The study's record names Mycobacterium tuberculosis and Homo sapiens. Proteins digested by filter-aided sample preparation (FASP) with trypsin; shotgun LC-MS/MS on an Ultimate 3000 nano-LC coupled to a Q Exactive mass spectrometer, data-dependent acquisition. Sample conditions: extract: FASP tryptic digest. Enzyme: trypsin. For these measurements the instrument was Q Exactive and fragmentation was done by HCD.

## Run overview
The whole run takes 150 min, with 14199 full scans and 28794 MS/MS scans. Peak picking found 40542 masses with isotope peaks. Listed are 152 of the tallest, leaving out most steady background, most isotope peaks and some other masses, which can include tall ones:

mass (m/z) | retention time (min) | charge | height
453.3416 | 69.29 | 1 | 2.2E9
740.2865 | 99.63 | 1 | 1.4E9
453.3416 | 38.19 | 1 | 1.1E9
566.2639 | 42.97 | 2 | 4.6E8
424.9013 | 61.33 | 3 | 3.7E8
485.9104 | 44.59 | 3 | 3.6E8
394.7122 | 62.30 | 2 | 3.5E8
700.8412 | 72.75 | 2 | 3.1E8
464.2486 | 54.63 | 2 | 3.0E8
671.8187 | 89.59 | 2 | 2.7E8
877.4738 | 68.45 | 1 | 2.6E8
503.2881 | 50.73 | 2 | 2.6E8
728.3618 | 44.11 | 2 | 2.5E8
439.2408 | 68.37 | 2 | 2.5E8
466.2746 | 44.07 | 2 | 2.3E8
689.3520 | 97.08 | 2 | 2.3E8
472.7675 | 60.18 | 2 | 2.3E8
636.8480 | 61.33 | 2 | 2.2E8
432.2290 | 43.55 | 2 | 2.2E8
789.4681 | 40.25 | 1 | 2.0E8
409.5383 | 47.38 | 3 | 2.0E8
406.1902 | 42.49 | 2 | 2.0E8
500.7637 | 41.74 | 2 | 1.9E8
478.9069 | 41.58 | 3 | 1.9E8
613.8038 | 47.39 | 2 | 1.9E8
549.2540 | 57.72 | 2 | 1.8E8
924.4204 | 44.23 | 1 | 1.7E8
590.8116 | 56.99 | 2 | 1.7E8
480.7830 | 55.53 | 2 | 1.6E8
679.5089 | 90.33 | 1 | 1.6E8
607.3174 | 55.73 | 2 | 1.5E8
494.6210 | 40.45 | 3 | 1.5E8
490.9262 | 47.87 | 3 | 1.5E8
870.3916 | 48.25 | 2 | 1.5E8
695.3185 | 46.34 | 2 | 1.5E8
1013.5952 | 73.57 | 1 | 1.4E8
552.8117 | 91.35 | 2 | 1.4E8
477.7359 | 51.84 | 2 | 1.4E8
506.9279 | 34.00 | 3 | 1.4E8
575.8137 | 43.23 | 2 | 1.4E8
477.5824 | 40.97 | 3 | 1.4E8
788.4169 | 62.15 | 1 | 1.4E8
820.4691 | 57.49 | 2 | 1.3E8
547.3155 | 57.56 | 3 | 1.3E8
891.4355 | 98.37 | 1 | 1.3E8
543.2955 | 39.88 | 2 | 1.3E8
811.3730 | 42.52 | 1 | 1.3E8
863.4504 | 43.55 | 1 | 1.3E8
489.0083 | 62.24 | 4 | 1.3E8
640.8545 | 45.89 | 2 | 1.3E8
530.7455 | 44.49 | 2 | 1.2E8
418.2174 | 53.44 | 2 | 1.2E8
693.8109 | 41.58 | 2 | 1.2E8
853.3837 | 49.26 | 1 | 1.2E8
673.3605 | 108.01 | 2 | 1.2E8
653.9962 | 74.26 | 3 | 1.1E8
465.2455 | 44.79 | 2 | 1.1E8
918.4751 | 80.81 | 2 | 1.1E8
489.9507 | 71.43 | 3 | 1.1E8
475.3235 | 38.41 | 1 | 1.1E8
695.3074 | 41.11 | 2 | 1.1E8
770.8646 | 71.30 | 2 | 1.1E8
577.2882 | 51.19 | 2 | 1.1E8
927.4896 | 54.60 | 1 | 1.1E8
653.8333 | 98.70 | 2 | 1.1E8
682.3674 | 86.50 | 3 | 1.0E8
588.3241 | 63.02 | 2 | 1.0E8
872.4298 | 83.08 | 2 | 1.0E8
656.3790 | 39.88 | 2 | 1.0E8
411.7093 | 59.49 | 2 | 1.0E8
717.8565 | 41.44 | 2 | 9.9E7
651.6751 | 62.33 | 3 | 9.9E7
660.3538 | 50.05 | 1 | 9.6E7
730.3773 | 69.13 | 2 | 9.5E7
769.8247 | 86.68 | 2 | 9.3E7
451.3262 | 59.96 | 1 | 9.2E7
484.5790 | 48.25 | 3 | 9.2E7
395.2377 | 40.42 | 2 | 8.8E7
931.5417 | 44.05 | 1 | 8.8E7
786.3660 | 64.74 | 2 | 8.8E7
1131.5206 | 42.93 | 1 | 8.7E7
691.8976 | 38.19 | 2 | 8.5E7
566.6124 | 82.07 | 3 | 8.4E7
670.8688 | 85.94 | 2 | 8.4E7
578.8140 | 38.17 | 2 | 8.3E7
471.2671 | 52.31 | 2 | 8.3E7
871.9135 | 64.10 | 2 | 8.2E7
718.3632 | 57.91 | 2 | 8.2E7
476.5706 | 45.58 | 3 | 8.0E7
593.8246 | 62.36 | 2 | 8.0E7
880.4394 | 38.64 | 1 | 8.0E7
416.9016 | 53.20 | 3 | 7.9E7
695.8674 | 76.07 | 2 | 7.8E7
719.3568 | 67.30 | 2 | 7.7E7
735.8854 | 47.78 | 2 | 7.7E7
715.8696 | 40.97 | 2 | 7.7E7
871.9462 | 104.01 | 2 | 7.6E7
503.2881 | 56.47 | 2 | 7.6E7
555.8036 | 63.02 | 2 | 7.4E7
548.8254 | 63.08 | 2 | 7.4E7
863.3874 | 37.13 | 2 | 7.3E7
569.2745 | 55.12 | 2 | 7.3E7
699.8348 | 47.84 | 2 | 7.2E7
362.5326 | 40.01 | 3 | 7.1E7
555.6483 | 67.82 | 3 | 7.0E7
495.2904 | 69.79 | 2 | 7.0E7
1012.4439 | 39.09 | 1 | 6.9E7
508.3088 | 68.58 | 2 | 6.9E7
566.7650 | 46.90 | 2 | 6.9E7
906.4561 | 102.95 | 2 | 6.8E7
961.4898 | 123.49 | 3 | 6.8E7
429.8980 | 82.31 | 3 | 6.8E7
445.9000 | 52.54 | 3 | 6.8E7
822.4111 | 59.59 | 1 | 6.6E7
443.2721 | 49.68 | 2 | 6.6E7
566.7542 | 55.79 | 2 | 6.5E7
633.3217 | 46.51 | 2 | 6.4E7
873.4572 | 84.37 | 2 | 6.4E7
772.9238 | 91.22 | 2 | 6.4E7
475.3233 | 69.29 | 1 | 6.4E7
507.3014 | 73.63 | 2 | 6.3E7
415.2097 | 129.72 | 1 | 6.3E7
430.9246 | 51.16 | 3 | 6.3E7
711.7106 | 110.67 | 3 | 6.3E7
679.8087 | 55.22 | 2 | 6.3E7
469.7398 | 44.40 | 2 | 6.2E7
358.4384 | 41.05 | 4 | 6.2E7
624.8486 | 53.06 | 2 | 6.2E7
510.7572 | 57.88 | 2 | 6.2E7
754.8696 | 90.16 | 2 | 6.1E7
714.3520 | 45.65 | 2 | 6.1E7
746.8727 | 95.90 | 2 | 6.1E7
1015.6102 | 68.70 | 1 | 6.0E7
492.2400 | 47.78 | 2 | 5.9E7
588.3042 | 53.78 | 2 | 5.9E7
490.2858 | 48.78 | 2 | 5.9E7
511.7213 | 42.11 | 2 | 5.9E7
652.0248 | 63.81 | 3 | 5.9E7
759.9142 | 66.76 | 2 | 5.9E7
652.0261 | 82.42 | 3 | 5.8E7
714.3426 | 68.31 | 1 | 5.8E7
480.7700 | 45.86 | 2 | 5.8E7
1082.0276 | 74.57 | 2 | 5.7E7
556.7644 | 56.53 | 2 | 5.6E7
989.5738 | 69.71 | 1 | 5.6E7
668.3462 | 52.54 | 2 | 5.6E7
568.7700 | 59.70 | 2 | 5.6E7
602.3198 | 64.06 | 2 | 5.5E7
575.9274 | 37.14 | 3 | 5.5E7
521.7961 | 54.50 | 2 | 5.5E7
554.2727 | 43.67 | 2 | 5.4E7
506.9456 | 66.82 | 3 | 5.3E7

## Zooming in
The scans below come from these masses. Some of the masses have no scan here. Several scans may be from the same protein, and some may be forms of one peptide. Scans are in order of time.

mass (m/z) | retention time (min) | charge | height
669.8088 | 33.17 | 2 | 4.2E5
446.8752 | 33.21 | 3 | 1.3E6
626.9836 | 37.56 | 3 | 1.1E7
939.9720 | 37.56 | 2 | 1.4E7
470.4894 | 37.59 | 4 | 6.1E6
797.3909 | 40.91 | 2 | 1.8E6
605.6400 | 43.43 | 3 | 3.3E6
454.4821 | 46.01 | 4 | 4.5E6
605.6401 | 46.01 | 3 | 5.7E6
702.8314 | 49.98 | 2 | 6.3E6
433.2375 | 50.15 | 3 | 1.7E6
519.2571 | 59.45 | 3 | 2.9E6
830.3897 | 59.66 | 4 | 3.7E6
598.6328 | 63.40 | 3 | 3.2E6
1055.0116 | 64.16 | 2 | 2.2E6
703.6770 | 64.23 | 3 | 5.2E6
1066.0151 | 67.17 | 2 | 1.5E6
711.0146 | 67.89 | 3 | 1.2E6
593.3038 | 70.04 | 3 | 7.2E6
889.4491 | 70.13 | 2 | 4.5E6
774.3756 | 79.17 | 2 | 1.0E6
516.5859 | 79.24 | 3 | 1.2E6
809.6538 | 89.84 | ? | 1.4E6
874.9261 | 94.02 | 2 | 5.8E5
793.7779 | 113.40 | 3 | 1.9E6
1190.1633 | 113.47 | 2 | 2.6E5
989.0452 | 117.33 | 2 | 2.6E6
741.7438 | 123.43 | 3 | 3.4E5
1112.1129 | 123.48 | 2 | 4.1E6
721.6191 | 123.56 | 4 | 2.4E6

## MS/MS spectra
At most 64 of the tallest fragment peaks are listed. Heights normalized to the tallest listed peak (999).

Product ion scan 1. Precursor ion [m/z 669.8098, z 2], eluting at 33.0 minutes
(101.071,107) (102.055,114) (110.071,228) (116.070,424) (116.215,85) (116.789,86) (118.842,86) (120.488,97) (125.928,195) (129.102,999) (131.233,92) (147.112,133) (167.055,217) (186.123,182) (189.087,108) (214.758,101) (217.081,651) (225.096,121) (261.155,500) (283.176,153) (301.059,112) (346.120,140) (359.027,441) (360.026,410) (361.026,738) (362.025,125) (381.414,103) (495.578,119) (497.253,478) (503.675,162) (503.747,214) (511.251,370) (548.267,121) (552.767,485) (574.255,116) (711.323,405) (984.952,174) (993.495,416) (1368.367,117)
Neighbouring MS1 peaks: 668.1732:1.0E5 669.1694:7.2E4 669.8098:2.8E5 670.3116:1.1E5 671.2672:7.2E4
Rank 1: TDEPGKYTADGGK (very strong, 99%)
Protein: Lipocalin-1 (LCN1, P31025)
Peak labels:
  147.112 y1
  261.155 y3
  548.267 y6
  711.323 y7
  993.495 y10
  497.253 y10^2
  217.081 b2
  346.120 b3
  129.102 y1-18
  186.123 y2-18
  552.767 y11-18^2
  189.087 a2
  283.176 internal-PGK
  102.055 E immonium

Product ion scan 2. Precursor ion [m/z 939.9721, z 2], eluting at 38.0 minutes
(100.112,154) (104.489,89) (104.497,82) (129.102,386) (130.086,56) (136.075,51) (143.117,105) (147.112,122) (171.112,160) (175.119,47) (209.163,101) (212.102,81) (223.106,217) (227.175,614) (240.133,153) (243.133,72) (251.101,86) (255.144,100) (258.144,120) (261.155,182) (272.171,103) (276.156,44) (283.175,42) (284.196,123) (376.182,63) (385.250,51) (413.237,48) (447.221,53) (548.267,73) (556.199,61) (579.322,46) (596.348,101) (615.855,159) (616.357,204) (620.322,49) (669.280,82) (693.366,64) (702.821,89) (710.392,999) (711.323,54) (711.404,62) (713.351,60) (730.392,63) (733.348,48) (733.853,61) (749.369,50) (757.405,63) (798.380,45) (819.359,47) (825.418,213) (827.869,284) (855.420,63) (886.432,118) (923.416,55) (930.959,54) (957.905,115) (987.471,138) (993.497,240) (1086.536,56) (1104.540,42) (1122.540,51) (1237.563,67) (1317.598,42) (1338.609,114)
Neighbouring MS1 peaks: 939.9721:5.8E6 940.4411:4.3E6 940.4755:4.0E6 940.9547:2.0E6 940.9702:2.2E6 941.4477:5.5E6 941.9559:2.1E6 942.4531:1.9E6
Compared with scan 1, the neutral mass is about 540.32 Da heavier. The peaks in common include that scan's y1, y3, y6, y7 and y10. Shifted by that mass: scan 1's b2 to 757.405 (b7 here).
Rank 1: AVLEKTDEPGKYTADGGK (very strong, 99%)
Protein: Lipocalin-1 (LCN1, P31025)
Peak labels:
  147.112 y1
  261.155 y3
  376.182 y4
  447.221 y5
  548.267 y6
  711.323 y7
  993.497 y10
  1122.540 y11
  1237.563 y12
  1338.609 y13
  733.853 y14^2
  798.380 y15^2
  171.112 b2
  284.196 b3
  413.237 b4
  757.405 b7
  129.102 y1-18
  130.086 y1-17
  143.117 a2
  930.959 precursor-18^2
  283.175 internal-PGK
  136.075 Y immonium

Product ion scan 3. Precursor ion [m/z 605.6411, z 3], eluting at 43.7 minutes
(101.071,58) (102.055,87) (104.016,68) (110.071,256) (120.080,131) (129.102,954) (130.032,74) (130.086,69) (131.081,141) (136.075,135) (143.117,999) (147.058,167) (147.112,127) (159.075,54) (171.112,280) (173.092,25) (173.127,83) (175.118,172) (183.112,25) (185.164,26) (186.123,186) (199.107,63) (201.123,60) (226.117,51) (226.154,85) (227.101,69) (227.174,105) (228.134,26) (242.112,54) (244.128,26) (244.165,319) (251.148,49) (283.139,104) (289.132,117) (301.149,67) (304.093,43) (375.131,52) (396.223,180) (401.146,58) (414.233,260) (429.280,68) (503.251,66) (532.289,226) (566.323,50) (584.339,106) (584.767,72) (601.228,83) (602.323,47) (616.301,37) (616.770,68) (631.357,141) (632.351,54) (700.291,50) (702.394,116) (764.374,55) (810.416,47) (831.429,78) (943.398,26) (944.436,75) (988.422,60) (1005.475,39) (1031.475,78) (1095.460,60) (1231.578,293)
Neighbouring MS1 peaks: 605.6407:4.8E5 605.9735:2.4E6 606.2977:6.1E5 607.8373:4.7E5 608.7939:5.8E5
Rank 1: AVGDKLPEC[+71.0371]EAVCGKPK (strong, 90%)
Protein: Haptoglobin (HP, P00738) (or a close relative)
Peak labels:
  147.112 y1
  244.165 y2
  429.280 y4
  532.289 y5
  631.357 y6
  702.394 y7
  831.429 y8
  1005.475 y9
  1231.578 y11
  171.112 b2
  228.134 b3
  584.339 b6
  129.102 y1-18
  130.086 y1-17
  226.154 y2-18
  566.323 b6-18
  143.117 a2
  289.132 internal-CGK
  301.149 internal-GDK
  375.131 internal-C[+71.0371]EA
  401.146 internal-PEC[+71.0371]
  414.233 internal-GDKL
  601.228 internal-PEC[+71.0371]EA
  700.291 internal-PEC[+71.0371]EAV
  102.055 E immonium

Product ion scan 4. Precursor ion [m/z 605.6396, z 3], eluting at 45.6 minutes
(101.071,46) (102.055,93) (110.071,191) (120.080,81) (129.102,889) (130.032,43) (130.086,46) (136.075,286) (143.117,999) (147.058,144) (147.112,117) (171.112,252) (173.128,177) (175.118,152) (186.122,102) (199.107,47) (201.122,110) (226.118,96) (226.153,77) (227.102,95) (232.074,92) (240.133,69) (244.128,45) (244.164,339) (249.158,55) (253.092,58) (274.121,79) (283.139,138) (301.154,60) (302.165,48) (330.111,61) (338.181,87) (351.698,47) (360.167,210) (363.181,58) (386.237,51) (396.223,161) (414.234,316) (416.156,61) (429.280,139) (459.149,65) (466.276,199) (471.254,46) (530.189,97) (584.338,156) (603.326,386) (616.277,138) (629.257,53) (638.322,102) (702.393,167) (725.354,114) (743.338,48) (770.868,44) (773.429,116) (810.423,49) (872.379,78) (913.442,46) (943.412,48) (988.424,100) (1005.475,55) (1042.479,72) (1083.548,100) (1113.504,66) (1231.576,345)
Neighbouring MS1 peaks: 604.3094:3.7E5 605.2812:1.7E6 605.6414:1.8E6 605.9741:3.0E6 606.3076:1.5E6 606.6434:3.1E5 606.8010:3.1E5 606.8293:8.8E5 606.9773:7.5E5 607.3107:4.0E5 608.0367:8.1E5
The same precursor as scan 3, but 2 min later. A modification may sit on another residue here, which would move the fragments between the two sites. The peaks in common include scan 3's b2, b6, y1, y2, y4, y9 and y11.
Rank 1: AVGDKLPECEAVC[+71.0371]GKPK (strong, 90%)
Protein: Haptoglobin (HP, P00738) (or a close relative)
Peak labels:
  147.112 y1
  244.164 y2
  429.280 y4
  603.326 y5
  302.165 y5^2
  702.393 y6
  351.698 y6^2
  773.429 y7
  1005.475 y9
  1231.576 y11
  171.112 b2
  471.254 b5
  584.338 b6
  810.423 b8
  913.442 b9
  1042.479 b10
  129.102 y1-18
  130.086 y1-17
  226.153 y2-18
  143.117 a2
  330.111 internal-PEC
  360.167 internal-C[+71.0371]GK
  414.234 internal-GDKL
  459.149 internal-PECE
  530.189 internal-PECEA
  629.257 internal-PECEAV
  102.055 E immonium

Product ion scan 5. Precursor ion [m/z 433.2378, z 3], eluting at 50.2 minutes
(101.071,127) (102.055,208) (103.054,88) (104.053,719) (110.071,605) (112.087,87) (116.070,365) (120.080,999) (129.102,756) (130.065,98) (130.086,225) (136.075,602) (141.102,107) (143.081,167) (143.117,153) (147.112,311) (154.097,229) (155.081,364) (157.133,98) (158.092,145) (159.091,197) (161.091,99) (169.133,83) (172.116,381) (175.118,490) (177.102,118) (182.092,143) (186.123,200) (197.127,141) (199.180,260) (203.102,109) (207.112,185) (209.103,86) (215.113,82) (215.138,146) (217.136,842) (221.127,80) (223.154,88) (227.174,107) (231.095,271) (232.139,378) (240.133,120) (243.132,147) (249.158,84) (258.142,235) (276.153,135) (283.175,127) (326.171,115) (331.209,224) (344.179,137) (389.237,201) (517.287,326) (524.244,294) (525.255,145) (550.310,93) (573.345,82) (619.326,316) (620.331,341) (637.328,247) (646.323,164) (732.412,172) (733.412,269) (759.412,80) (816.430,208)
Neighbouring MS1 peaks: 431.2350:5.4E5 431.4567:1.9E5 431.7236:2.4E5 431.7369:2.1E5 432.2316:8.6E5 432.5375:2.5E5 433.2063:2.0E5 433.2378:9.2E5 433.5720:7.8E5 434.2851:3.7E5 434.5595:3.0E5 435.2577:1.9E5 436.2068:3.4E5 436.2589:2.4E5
Rank 1: QAPGKGLEWVGR (very strong, 99%)
Protein: Immunoglobulin heavy variable 3-72 (IGHV3-72, A0A0B4J1Y9) (or a close relative)
Peak labels:
  175.118 y1
  232.139 y2
  331.209 y3
  517.287 y4
  646.323 y5
  759.412 y6
  816.430 y7
  158.092 y1-17
  215.113 y2-17
  182.092 b2-18
  101.071 a1
  102.055 E immonium
  112.087 R-17 immonium
  159.091 W immonium

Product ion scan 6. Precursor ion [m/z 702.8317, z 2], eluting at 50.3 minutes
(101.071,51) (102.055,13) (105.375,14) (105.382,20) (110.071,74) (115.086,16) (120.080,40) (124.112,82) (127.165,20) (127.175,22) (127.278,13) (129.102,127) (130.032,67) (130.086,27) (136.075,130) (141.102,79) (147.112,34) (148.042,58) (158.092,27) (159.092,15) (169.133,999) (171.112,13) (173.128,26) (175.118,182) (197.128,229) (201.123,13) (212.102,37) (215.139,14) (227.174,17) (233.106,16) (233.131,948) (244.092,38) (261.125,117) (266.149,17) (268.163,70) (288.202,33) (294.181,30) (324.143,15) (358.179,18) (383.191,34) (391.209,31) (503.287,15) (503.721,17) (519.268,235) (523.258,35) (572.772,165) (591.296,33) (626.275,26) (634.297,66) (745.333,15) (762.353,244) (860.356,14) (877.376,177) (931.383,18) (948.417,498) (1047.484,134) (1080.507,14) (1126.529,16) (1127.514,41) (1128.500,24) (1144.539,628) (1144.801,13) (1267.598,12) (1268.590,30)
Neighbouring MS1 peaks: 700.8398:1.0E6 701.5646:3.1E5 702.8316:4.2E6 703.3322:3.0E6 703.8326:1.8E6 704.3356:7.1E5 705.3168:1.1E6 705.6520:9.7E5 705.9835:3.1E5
Rank 1: M[+15.9949]LPVADQDQCIR (very strong, 99%)
Protein: Haptoglobin (HP, P00738)
Peak labels:
  175.118 y1
  288.202 y2
  391.209 y3
  519.268 y4
  634.297 y5
  762.353 y6
  877.376 y7
  948.417 y8
  1047.484 y9
  1144.539 y10
  572.772 y10^2
  261.125 b2
  358.179 b3
  158.092 y1-17
  745.333 y6-17
  860.356 y7-17
  931.383 y8-17
  1126.529 y10-18
  1127.514 y10-17
  197.128 b2-64
  294.181 b3-64
  233.131 a2
  171.112 internal-VA
  244.092 internal-DQ
  268.163 internal-PVA
  383.191 internal-PVAD
  626.275 internal-PVADQD
  101.071 Q immonium

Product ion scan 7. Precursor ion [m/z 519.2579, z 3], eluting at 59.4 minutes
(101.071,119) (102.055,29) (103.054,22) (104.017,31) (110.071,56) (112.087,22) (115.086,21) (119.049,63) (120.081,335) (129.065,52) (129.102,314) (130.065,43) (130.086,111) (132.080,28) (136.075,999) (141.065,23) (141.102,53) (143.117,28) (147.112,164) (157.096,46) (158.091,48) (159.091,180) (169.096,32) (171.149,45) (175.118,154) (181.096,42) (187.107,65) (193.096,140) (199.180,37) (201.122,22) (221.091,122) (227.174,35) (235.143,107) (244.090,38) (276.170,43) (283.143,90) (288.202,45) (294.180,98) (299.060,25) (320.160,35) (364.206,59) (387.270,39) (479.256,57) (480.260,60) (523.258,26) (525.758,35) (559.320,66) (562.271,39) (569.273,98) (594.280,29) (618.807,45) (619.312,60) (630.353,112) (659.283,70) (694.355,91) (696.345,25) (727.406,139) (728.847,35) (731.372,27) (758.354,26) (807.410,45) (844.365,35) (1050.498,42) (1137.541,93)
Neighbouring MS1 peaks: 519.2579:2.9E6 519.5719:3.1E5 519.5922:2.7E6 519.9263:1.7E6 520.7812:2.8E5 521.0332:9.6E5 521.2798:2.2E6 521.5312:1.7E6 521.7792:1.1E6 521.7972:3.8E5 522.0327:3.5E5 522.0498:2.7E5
Rank 1: VGYVSGWGRN[+0.9840]ANFK (moderate, 75%); VGYVSGWGRNAN[+0.9840]FK (very weak, 20%)
The peaks do not settle the modification site.
Protein: Haptoglobin (HP, P00738)
Peak labels (first sequence):
  147.112 y1
  294.180 y2
  479.256 y4
  594.280 y5
  807.410 y7
  1050.498 y9
  525.758 y9^2
  1137.541 y10
  569.273 y10^2
  618.807 y11^2
  728.847 y13^2
  157.096 b2
  320.160 b3
  130.086 y1-17
  276.170 y2-18
  129.102 a2
  169.096 internal-VS-18
  187.107 internal-VS
  193.096 internal-GY-28
  221.091 internal-GY
  112.087 R-17 immonium
  120.081 F immonium
  136.075 Y immonium
  159.091 W immonium
  619.312 y11^2 13C

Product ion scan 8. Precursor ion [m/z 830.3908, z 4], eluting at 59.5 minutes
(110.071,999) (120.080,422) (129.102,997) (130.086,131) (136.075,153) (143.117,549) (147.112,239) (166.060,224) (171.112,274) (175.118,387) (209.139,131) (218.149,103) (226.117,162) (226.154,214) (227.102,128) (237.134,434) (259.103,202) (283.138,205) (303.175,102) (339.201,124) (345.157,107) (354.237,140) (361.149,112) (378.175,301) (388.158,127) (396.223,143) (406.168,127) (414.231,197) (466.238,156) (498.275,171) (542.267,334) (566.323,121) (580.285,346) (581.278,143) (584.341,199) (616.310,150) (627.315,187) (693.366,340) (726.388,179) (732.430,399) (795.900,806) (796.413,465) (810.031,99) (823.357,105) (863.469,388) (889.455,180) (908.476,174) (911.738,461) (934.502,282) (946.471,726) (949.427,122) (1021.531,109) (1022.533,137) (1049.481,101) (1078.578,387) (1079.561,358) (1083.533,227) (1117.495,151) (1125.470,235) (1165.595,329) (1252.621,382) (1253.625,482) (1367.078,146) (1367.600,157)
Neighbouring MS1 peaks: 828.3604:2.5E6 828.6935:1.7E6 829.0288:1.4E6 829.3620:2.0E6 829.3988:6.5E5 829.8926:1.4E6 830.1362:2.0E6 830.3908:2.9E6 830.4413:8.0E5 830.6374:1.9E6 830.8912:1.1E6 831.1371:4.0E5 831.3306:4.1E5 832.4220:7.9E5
Rank 1: AVGDKLPECEADDGCPKPPEIAHGYVEHSVR (strong, 90%)
Protein: Haptoglobin (HP, P00738)
Peak labels:
  175.118 y1
  498.275 y4
  627.315 y5
  726.388 y6
  889.455 y7
  946.471 y8
  1083.533 y9
  542.267 y9^2
  466.238 y12^3
  795.900 y14^2
  908.476 y16^2
  171.112 b2
  584.341 b6
  566.323 b6-18
  143.117 a2
  414.231 internal-GDKL
  110.071 H immonium
  136.075 Y immonium

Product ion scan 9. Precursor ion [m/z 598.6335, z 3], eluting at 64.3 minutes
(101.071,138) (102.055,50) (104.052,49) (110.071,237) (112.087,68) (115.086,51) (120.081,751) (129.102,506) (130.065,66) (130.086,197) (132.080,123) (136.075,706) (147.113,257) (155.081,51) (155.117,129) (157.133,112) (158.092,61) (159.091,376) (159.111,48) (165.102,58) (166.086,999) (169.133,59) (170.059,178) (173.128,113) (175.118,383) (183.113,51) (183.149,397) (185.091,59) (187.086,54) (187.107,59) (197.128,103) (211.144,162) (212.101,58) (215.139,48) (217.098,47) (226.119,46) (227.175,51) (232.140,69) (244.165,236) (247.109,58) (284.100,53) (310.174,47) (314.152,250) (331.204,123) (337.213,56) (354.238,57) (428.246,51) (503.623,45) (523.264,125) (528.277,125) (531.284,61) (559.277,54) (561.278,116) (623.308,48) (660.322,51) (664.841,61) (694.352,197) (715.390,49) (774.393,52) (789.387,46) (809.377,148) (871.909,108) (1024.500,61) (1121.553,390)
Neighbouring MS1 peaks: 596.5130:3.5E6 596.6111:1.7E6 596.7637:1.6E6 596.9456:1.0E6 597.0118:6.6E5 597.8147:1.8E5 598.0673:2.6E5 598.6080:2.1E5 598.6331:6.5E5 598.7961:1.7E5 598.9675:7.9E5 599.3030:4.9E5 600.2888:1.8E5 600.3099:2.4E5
Rank 1: VM[+15.9949]PICLPSKDYAEVGR (very strong, 99%)
Protein: Haptoglobin (HP, P00738)
Peak labels:
  175.118 y1
  232.140 y2
  331.204 y3
  531.284 y5
  694.352 y6
  809.377 y7
  1024.500 y9
  1121.553 y10
  561.278 y10^2
  774.393 y14^2
  247.109 b2
  158.092 y1-17
  660.322 y12-18^2
  183.113 b2-64
  623.308 b11-18^2
  314.152 internal-PIC
  102.055 E immonium
  104.052 M immonium
  112.087 R-17 immonium
  136.075 Y immonium

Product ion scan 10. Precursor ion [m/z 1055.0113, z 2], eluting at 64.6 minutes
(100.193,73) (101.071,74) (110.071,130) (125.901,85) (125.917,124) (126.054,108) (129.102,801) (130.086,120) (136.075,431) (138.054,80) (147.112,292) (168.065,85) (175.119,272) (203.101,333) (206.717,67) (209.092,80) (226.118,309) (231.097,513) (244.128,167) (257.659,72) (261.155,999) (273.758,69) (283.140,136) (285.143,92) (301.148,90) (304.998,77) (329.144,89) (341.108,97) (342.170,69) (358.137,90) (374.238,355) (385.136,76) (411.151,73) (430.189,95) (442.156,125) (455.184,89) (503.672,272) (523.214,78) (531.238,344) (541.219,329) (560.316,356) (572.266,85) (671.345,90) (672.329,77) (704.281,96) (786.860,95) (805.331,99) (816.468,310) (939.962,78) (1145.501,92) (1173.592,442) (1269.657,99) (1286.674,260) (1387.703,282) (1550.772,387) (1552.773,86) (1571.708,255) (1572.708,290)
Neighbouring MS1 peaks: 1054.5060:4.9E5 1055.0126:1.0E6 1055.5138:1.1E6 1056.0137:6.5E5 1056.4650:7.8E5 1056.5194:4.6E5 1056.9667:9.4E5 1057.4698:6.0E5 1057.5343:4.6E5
Rank 1: TEGDGVYTLNNEKQWINK (very strong, 99%)
Protein: Haptoglobin (HP, P00738)
Peak labels:
  147.112 y1
  261.155 y2
  374.238 y3
  560.316 y4
  816.468 y6
  1173.592 y9
  1286.674 y10
  1550.772 y12
  939.962 y16^2
  231.097 b2
  129.102 y1-18
  130.086 y1-17
  244.128 y2-17
  671.345 y5-17
  1269.657 y10-17
  385.136 b4-18
  442.156 b5-18
  541.219 b6-18
  704.281 b7-18
  805.331 b8-18
  203.101 a2
  329.144 internal-GDGV
  101.071 Q immonium
  136.075 Y immonium

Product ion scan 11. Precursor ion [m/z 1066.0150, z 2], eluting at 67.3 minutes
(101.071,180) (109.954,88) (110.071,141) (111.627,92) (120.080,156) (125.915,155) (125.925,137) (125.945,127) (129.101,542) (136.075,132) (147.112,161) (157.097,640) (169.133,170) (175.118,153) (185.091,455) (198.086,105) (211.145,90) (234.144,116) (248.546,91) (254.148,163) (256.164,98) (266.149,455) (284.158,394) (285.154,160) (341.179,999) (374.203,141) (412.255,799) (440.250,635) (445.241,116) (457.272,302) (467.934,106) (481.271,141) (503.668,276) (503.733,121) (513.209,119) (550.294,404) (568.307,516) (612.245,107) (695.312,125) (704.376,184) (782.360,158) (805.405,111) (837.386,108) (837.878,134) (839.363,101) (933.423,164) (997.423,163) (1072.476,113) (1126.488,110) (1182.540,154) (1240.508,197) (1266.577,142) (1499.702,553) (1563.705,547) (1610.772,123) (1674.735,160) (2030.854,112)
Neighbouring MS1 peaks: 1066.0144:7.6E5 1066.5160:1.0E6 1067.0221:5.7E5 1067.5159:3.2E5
Rank 1: SPVGVQPILNEHTFCAGM[+15.9949]SK (very strong, 99%)
Protein: Haptoglobin (HP, P00738)
Peak labels:
  147.112 y1
  234.144 y2
  612.245 y6
  997.423 y9
  1240.508 y11
  1563.705 y14
  782.360 y14^2
  185.091 b2
  284.158 b3
  341.179 b4
  440.250 b5
  568.307 b6
  129.101 y1-18
  374.203 y4-64
  445.241 y5-64
  695.312 y7-64
  933.423 y9-64
  1674.735 y15-17
  837.386 y15-18^2
  837.878 y15-17^2
  266.149 b3-18
  550.294 b6-18
  157.097 a2
  256.164 a3
  412.255 a5
  211.145 internal-PI
  254.148 internal-PVG
  285.154 internal-GVQ
  481.271 internal-PVGVQ
  101.071 Q immonium
  110.071 H immonium
  120.080 F immonium

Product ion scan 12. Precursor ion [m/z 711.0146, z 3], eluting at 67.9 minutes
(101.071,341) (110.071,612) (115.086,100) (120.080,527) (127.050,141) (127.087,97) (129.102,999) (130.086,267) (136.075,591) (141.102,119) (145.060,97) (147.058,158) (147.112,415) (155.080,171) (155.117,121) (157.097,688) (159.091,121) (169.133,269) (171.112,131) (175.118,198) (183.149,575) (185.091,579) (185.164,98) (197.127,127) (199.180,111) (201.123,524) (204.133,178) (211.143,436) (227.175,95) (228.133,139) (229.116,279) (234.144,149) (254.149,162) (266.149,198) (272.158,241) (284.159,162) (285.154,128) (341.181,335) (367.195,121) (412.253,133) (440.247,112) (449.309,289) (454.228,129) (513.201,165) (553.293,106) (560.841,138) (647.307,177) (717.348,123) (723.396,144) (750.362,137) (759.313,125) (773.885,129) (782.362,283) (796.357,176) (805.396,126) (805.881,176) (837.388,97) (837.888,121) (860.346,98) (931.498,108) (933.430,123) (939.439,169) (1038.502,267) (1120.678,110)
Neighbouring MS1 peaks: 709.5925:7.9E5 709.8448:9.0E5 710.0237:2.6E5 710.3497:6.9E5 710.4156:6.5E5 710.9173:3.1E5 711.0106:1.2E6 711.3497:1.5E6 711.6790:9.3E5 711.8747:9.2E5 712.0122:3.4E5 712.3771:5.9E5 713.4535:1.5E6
The same neutral mass as scan 11, in a different charge state. The peaks in common include that scan's b2, b3, b4, b5, y1, y2 and y14^2.
Rank 1: SPVGVQPILNEHTFCAGM[+15.9949]SK (strong, 90%)
Protein: Haptoglobin (HP, P00738)
Peak labels:
  147.112 y1
  234.144 y2
  759.313 y7
  782.362 y14^2
  185.091 b2
  284.159 b3
  341.181 b4
  440.247 b5
  129.102 y1-18
  130.086 y1-17
  796.357 y8-64
  750.362 y14-64^2
  837.388 y15-18^2
  837.888 y15-17^2
  266.149 b3-18
  157.097 a2
  412.253 a5
  254.149 internal-PVG
  285.154 internal-GVQ
  101.071 Q immonium
  110.071 H immonium
  120.080 F immonium

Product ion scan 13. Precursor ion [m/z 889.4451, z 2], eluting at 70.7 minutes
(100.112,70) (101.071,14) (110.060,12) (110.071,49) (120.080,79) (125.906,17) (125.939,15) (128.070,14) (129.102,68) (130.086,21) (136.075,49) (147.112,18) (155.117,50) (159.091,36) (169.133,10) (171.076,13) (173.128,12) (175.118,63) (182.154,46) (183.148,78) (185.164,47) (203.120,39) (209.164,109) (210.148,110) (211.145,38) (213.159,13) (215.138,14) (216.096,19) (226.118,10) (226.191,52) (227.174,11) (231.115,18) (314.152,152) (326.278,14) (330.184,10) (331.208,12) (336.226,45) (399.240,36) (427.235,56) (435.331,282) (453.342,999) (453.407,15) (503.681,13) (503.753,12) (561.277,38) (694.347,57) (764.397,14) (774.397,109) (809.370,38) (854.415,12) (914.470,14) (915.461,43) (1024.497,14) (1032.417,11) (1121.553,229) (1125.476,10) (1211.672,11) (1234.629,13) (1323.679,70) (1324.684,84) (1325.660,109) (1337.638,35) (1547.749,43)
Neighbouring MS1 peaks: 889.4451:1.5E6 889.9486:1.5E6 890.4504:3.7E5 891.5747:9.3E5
Against scan 9, this peptide measures about 16.00 Da lighter. The peaks in common include scan 9's y1, y3, y6, y7, y9, y10, y10^2 and y14^2.
Rank 1: VMPICLPSKDYAEVGR (very strong, 99%)
Protein: Haptoglobin (HP, P00738)
Peak labels:
  175.118 y1
  331.208 y3
  694.347 y6
  809.370 y7
  1024.497 y9
  1121.553 y10
  561.277 y10^2
  1234.629 y11
  1337.638 y12
  1547.749 y14
  774.397 y14^2
  231.115 b2
  503.753 y9-18^2
  203.120 a2
  136.075 Y immonium

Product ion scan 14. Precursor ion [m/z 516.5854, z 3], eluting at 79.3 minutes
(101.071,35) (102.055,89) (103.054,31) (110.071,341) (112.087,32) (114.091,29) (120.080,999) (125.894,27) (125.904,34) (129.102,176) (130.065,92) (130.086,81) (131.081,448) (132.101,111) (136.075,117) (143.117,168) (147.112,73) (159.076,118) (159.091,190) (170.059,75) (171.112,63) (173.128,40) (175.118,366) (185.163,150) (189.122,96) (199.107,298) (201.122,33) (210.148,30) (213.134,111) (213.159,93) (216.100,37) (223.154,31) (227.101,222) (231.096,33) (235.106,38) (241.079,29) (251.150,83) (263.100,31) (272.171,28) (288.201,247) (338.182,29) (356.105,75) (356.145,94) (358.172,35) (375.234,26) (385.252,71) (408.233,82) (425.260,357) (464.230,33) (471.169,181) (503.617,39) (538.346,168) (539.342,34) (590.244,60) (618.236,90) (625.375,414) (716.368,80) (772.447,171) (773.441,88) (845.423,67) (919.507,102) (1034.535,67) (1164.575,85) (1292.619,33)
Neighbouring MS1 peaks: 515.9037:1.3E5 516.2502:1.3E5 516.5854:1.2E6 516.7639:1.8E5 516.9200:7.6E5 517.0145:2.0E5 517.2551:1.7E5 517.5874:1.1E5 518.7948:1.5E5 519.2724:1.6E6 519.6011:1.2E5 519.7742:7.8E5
Rank 1: SAPEEDFFSIHIR (very strong, 99%)
Protein: NADPH oxidase 2 (CYBB, P04839) (or a close relative)
Peak labels:
  175.118 y1
  288.201 y2
  425.260 y3
  213.134 y3^2
  538.346 y4
  625.375 y5
  772.447 y6
  919.507 y7
  1034.535 y8
  1292.619 y10
  159.076 b2
  408.233 y3-17
  131.081 a2
  173.128 internal-SI-28
  199.107 internal-PE-28
  201.122 internal-SI
  223.154 internal-IH-28
  227.101 internal-PE
  235.106 internal-FS
  251.150 internal-IH
  263.100 internal-DF
  338.182 internal-SIH
  356.145 internal-PEE
  471.169 internal-PEED
  618.236 internal-PEEDF
  102.055 E immonium
  110.071 H immonium
  112.087 R-17 immonium
  120.080 F immonium

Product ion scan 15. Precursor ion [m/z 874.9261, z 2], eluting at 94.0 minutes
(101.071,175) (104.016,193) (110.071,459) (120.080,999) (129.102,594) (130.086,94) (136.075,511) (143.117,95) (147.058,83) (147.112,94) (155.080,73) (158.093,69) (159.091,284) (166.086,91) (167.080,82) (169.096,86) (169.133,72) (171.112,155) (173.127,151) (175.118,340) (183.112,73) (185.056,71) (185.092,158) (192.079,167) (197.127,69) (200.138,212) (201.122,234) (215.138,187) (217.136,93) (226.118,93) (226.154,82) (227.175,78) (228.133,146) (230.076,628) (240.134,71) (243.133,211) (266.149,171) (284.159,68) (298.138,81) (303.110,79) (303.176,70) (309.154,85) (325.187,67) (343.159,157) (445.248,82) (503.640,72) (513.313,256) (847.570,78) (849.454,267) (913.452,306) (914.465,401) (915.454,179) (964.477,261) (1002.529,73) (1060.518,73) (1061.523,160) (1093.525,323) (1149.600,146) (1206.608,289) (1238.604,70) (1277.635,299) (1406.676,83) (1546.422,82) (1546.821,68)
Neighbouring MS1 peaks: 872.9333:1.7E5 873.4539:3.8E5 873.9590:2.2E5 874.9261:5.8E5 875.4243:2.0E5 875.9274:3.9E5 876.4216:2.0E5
Rank 1: NN[+0.9840]LEALEDFEKAAGAR (weak, 60%); N[+0.9840]NLEALEDFEKAAGAR (weak, 40%)
The peaks do not settle the modification site.
Protein: Lipocalin-1 (LCN1, P31025) (or a close relative)
Peak labels (first sequence):
  175.118 y1
  303.176 y3
  445.248 y5
  849.454 y8
  964.477 y9
  1093.525 y10
  1206.608 y11
  1277.635 y12
  1406.676 y13
  230.076 b2
  343.159 b3
  158.093 y1-17
  120.080 F immonium

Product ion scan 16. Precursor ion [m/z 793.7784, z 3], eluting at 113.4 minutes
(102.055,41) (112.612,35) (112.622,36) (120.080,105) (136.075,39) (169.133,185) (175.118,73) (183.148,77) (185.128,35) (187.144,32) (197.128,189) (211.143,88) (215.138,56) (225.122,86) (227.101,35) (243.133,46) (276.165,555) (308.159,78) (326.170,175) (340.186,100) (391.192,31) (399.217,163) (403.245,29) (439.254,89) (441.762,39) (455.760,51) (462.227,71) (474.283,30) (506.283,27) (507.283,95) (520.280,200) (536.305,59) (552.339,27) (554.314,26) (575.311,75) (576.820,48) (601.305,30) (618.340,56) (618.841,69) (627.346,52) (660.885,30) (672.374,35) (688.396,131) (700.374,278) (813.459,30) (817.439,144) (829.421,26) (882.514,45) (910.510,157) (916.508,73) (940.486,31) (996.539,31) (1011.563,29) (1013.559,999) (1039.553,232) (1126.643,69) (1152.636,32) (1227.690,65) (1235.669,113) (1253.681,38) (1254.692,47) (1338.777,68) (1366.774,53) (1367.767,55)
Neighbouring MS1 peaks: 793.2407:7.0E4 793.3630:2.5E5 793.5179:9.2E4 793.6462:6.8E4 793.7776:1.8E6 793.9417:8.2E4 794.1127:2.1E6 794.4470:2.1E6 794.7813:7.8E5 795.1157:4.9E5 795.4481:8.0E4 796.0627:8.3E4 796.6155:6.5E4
Rank 1: VFRAPEPLELTLPVELLADTR (very strong, 99%)
Protein: BPI fold-containing family B member 2 (BPIFB2, Q8N4F0)
Peak labels:
  175.118 y1
  276.165 y2
  391.192 y3
  462.227 y4
  575.311 y5
  688.396 y6
  817.439 y7
  916.508 y8
  1013.559 y9
  507.283 y9^2
  1126.643 y10
  1227.690 y11
  403.245 b3
  474.283 b4
  700.374 b6
  399.217 b7^2
  910.510 b8
  455.760 b8^2
  1039.553 b9
  520.280 b9^2
  1152.636 b10
  576.820 b10^2
  1253.681 b11
  627.346 b11^2
  1366.774 b12
  996.539 y9-17
  1235.669 b11-18
  618.340 b11-18^2
  882.514 a8
  1011.563 a9
  1338.777 a12
  169.133 internal-PV-28
  183.148 internal-PL-28
  185.128 internal-LA
  187.144 internal-LT-28
  197.128 internal-PV
  211.143 internal-PL
  215.138 internal-LT
  225.122 internal-LE-18
  227.101 internal-PE
  243.133 internal-LE
  308.159 internal-PVE-18
  326.170 internal-PVE
  340.186 internal-EPL
  439.254 internal-LPVE
  552.339 internal-PVELL
  554.314 internal-PLELT
  102.055 E immonium
  120.080 F immonium
  618.841 b11-18^2 13C
  1254.692 b11 13C
  1367.767 b12 13C

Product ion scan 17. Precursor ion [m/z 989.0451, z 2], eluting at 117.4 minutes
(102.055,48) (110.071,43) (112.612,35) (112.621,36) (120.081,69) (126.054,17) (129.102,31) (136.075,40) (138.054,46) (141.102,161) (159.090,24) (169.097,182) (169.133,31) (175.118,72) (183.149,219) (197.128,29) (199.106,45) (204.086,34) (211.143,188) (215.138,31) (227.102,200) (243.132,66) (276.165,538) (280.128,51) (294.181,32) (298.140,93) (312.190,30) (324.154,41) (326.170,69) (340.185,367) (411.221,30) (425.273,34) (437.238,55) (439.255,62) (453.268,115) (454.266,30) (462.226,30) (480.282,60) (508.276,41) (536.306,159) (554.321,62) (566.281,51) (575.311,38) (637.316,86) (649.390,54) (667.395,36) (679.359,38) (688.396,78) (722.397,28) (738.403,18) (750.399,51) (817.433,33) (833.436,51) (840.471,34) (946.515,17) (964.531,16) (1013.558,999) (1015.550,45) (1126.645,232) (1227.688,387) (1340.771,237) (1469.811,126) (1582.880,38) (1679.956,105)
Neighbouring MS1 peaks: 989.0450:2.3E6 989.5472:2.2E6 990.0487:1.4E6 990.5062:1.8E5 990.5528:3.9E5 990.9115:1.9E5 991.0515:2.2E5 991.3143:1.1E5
Compared with scan 16, the neutral mass is about 402.24 Da lighter. Recurring here: that scan's y2, y4, y5, y6, y7, y9, y10 and y11. Shifted by that mass: scan 16's b6 to 298.140 (b3 here), b8 to 508.276 (b5 here), b9 to 637.316 (b6 here), b10 to 750.399 (b7 here), b12 to 964.531 (b9 here).
Rank 1: APEPLELTLPVELLADTR (very strong, 99%)
Protein: BPI fold-containing family B member 2 (BPIFB2, Q8N4F0)
Peak labels:
  175.118 y1
  276.165 y2
  462.226 y4
  575.311 y5
  688.396 y6
  817.433 y7
  1013.558 y9
  1126.645 y10
  1227.688 y11
  1340.771 y12
  1469.811 y13
  1679.956 y15
  840.471 y15^2
  169.097 b2
  298.140 b3
  508.276 b5
  637.316 b6
  750.399 b7
  964.531 b9
  280.128 b3-18
  833.436 b8-18
  946.515 b9-18
  141.102 a2
  480.282 a5
  169.133 internal-PV-28
  183.149 internal-PL-28
  197.128 internal-PV
  199.106 internal-PE-28
  211.143 internal-PL
  215.138 internal-LT
  227.102 internal-PE
  243.132 internal-LE
  294.181 internal-TLP-18
  312.190 internal-TLP
  324.154 internal-PEP
  326.170 internal-PVE
  340.185 internal-EPL
  425.273 internal-LTLP
  437.238 internal-PEPL
  439.255 internal-LPVE
  453.268 internal-PLEL
  566.281 internal-PEPLE
  667.395 internal-PLELTL
  679.359 internal-PEPLEL
  102.055 E immonium

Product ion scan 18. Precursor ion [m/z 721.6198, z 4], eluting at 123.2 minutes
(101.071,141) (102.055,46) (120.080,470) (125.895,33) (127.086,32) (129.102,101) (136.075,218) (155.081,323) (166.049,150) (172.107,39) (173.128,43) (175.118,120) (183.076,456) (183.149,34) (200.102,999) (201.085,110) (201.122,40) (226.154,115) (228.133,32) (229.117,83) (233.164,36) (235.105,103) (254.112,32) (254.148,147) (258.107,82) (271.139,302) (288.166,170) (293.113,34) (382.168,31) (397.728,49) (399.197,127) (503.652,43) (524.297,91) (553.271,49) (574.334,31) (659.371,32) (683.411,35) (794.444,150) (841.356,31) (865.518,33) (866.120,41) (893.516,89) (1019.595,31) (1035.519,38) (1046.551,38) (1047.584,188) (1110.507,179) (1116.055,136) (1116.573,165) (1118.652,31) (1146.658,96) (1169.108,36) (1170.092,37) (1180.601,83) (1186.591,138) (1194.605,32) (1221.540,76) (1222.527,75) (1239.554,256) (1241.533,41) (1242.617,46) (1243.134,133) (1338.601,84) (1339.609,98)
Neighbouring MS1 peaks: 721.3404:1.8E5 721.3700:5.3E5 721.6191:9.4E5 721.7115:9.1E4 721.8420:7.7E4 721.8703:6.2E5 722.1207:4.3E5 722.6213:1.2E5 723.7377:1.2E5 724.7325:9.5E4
Rank 1: AQQAATWLSVQQTSHKALGPAGGAAMSSK picked at isotope +1 (weak, 60%)
Protein: DNA damage up-regulated protein (CTBP1-DT, C0HM98), if the peptide is right
Peak labels:
  200.102 b2
  399.197 b4
  1116.573 b22^2
  1180.601 b24^2
  129.102 y1-18
  183.076 b2-17
  382.168 b4-17
  553.271 b6-18
  172.107 a2
  271.139 internal-QAA
  101.071 Q immonium

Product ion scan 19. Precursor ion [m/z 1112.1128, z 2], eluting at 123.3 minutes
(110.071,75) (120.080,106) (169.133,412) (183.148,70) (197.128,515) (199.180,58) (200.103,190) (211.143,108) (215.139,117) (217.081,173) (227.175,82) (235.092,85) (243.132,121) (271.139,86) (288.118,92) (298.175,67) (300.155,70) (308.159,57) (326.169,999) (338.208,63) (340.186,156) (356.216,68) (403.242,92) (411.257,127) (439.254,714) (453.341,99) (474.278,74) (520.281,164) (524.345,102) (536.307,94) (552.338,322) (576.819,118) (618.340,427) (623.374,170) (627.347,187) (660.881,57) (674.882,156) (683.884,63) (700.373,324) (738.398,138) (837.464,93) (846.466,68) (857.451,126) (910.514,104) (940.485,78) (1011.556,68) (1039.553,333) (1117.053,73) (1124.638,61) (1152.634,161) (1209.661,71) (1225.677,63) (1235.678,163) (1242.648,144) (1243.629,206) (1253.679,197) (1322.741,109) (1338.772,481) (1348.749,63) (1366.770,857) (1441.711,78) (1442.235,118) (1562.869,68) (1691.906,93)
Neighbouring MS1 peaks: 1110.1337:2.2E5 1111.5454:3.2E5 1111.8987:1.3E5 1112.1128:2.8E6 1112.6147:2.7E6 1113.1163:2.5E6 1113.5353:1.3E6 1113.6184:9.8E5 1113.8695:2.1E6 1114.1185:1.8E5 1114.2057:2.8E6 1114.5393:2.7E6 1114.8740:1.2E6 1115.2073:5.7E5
Relative to scan 16, this peptide measures about 156.10 Da lighter. The peaks in common include scan 16's b6, b8, b9, b10, b10^2, b11, b11^2 and b12. Shifted by that mass: scan 16's y3 to 235.092 (y2 here), y9 to 857.451 (y8 here).
Rank 1: VFRAPEPLELTLPVELLADT (very strong, 99%)
Protein: BPI fold-containing family B member 2 (BPIFB2, Q8N4F0)
Peak labels:
  235.092 y2
  857.451 y8
  403.242 b3
  474.278 b4
  700.373 b6
  910.514 b8
  1039.553 b9
  1152.634 b10
  576.819 b10^2
  1253.679 b11
  627.347 b11^2
  1366.770 b12
  683.884 b12^2
  1562.869 b14
  1691.906 b15
  846.466 b15^2
  217.081 y2-18
  288.118 y3-18
  1235.678 b11-18
  618.340 b11-18^2
  1348.749 b12-18
  674.882 b12-18^2
  837.464 b15-18^2
  1011.556 a9
  1124.638 a10
  1225.677 a11
  1338.772 a12
  300.155 internal-LAD
  308.159 internal-PVE-18
  326.169 internal-PVE
  338.208 internal-LEL-18
  340.186 internal-EPL
  356.216 internal-LEL
  411.257 internal-TLPV
  439.254 internal-LPVE
  552.338 internal-PVELL
  623.374 internal-PVELLA
  120.080 F immonium

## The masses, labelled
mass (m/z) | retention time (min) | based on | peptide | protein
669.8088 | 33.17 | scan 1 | TDEPGKYTADGGK | LCN1
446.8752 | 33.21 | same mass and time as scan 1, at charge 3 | TDEPGKYTADGGK | LCN1
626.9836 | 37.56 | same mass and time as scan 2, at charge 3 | AVLEKTDEPGKYTADGGK | LCN1
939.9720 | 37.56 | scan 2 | AVLEKTDEPGKYTADGGK | LCN1
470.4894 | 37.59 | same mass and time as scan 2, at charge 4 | AVLEKTDEPGKYTADGGK | LCN1
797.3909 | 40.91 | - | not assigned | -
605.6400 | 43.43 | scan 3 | AVGDKLPEC[+71.0371]EAVCGKPK | HP (or a close relative)
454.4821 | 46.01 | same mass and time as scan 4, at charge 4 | AVGDKLPECEAVC[+71.0371]GKPK | HP (or a close relative)
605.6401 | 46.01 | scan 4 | AVGDKLPECEAVC[+71.0371]GKPK | HP (or a close relative)
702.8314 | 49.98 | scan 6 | M[+15.9949]LPVADQDQCIR | HP
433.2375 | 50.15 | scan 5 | QAPGKGLEWVGR | IGHV3-72 (or a close relative)
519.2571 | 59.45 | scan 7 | VGYVSGWGRN[+0.9840]ANFK (site uncertain) | HP
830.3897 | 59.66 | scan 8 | AVGDKLPECEADDGCPKPPEIAHGYVEHSVR | HP
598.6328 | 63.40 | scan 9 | VM[+15.9949]PICLPSKDYAEVGR | HP
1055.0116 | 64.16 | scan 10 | TEGDGVYTLNNEKQWINK | HP
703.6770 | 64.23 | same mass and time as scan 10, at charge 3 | TEGDGVYTLNNEKQWINK | HP
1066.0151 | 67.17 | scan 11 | SPVGVQPILNEHTFCAGM[+15.9949]SK | HP
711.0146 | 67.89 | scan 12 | SPVGVQPILNEHTFCAGM[+15.9949]SK | HP
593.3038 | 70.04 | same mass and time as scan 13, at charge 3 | VMPICLPSKDYAEVGR | HP
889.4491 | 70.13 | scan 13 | VMPICLPSKDYAEVGR | HP
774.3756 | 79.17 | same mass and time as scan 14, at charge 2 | SAPEEDFFSIHIR | CYBB (or a close relative)
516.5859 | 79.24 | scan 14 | SAPEEDFFSIHIR | CYBB (or a close relative)
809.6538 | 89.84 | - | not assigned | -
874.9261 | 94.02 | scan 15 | NN[+0.9840]LEALEDFEKAAGAR (site uncertain) | LCN1 (or a close relative)
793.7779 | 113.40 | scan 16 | VFRAPEPLELTLPVELLADTR | BPIFB2
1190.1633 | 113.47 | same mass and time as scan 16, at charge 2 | VFRAPEPLELTLPVELLADTR | BPIFB2
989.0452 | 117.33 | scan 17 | APEPLELTLPVELLADTR | BPIFB2
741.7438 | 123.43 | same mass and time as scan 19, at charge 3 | VFRAPEPLELTLPVELLADT | BPIFB2
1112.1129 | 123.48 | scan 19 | VFRAPEPLELTLPVELLADT | BPIFB2
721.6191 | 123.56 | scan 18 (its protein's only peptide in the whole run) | AQQAATWLSVQQTSHKALGPAGGAAMSSK picked at isotope +1 (uncertain) | CTBP1-DT, if the peptide is right (rests on one peptide)

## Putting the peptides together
- Scans 1, 2 and 15: 3 peptides of Lipocalin-1 (LCN1, P31025). These scans cover residues 84-101 and 140-155 of its 176 residues. 1 of the peptides could also come from a close relative.
- Scans 3, 4, 6, 7, 8, 9, 10, 11, 12 and 13: 7 peptides of Haptoglobin (HP, P00738). These scans cover residues 78-108, 119-153, 262-291, 300-311 and 326-345 of its 406 residues. 1 of the peptides could also come from a close relative.
- Scans 16, 17 and 19: 3 peptides of BPI fold-containing family B member 2 (BPIFB2, Q8N4F0). These scans cover residues 101-121 of its 458 residues.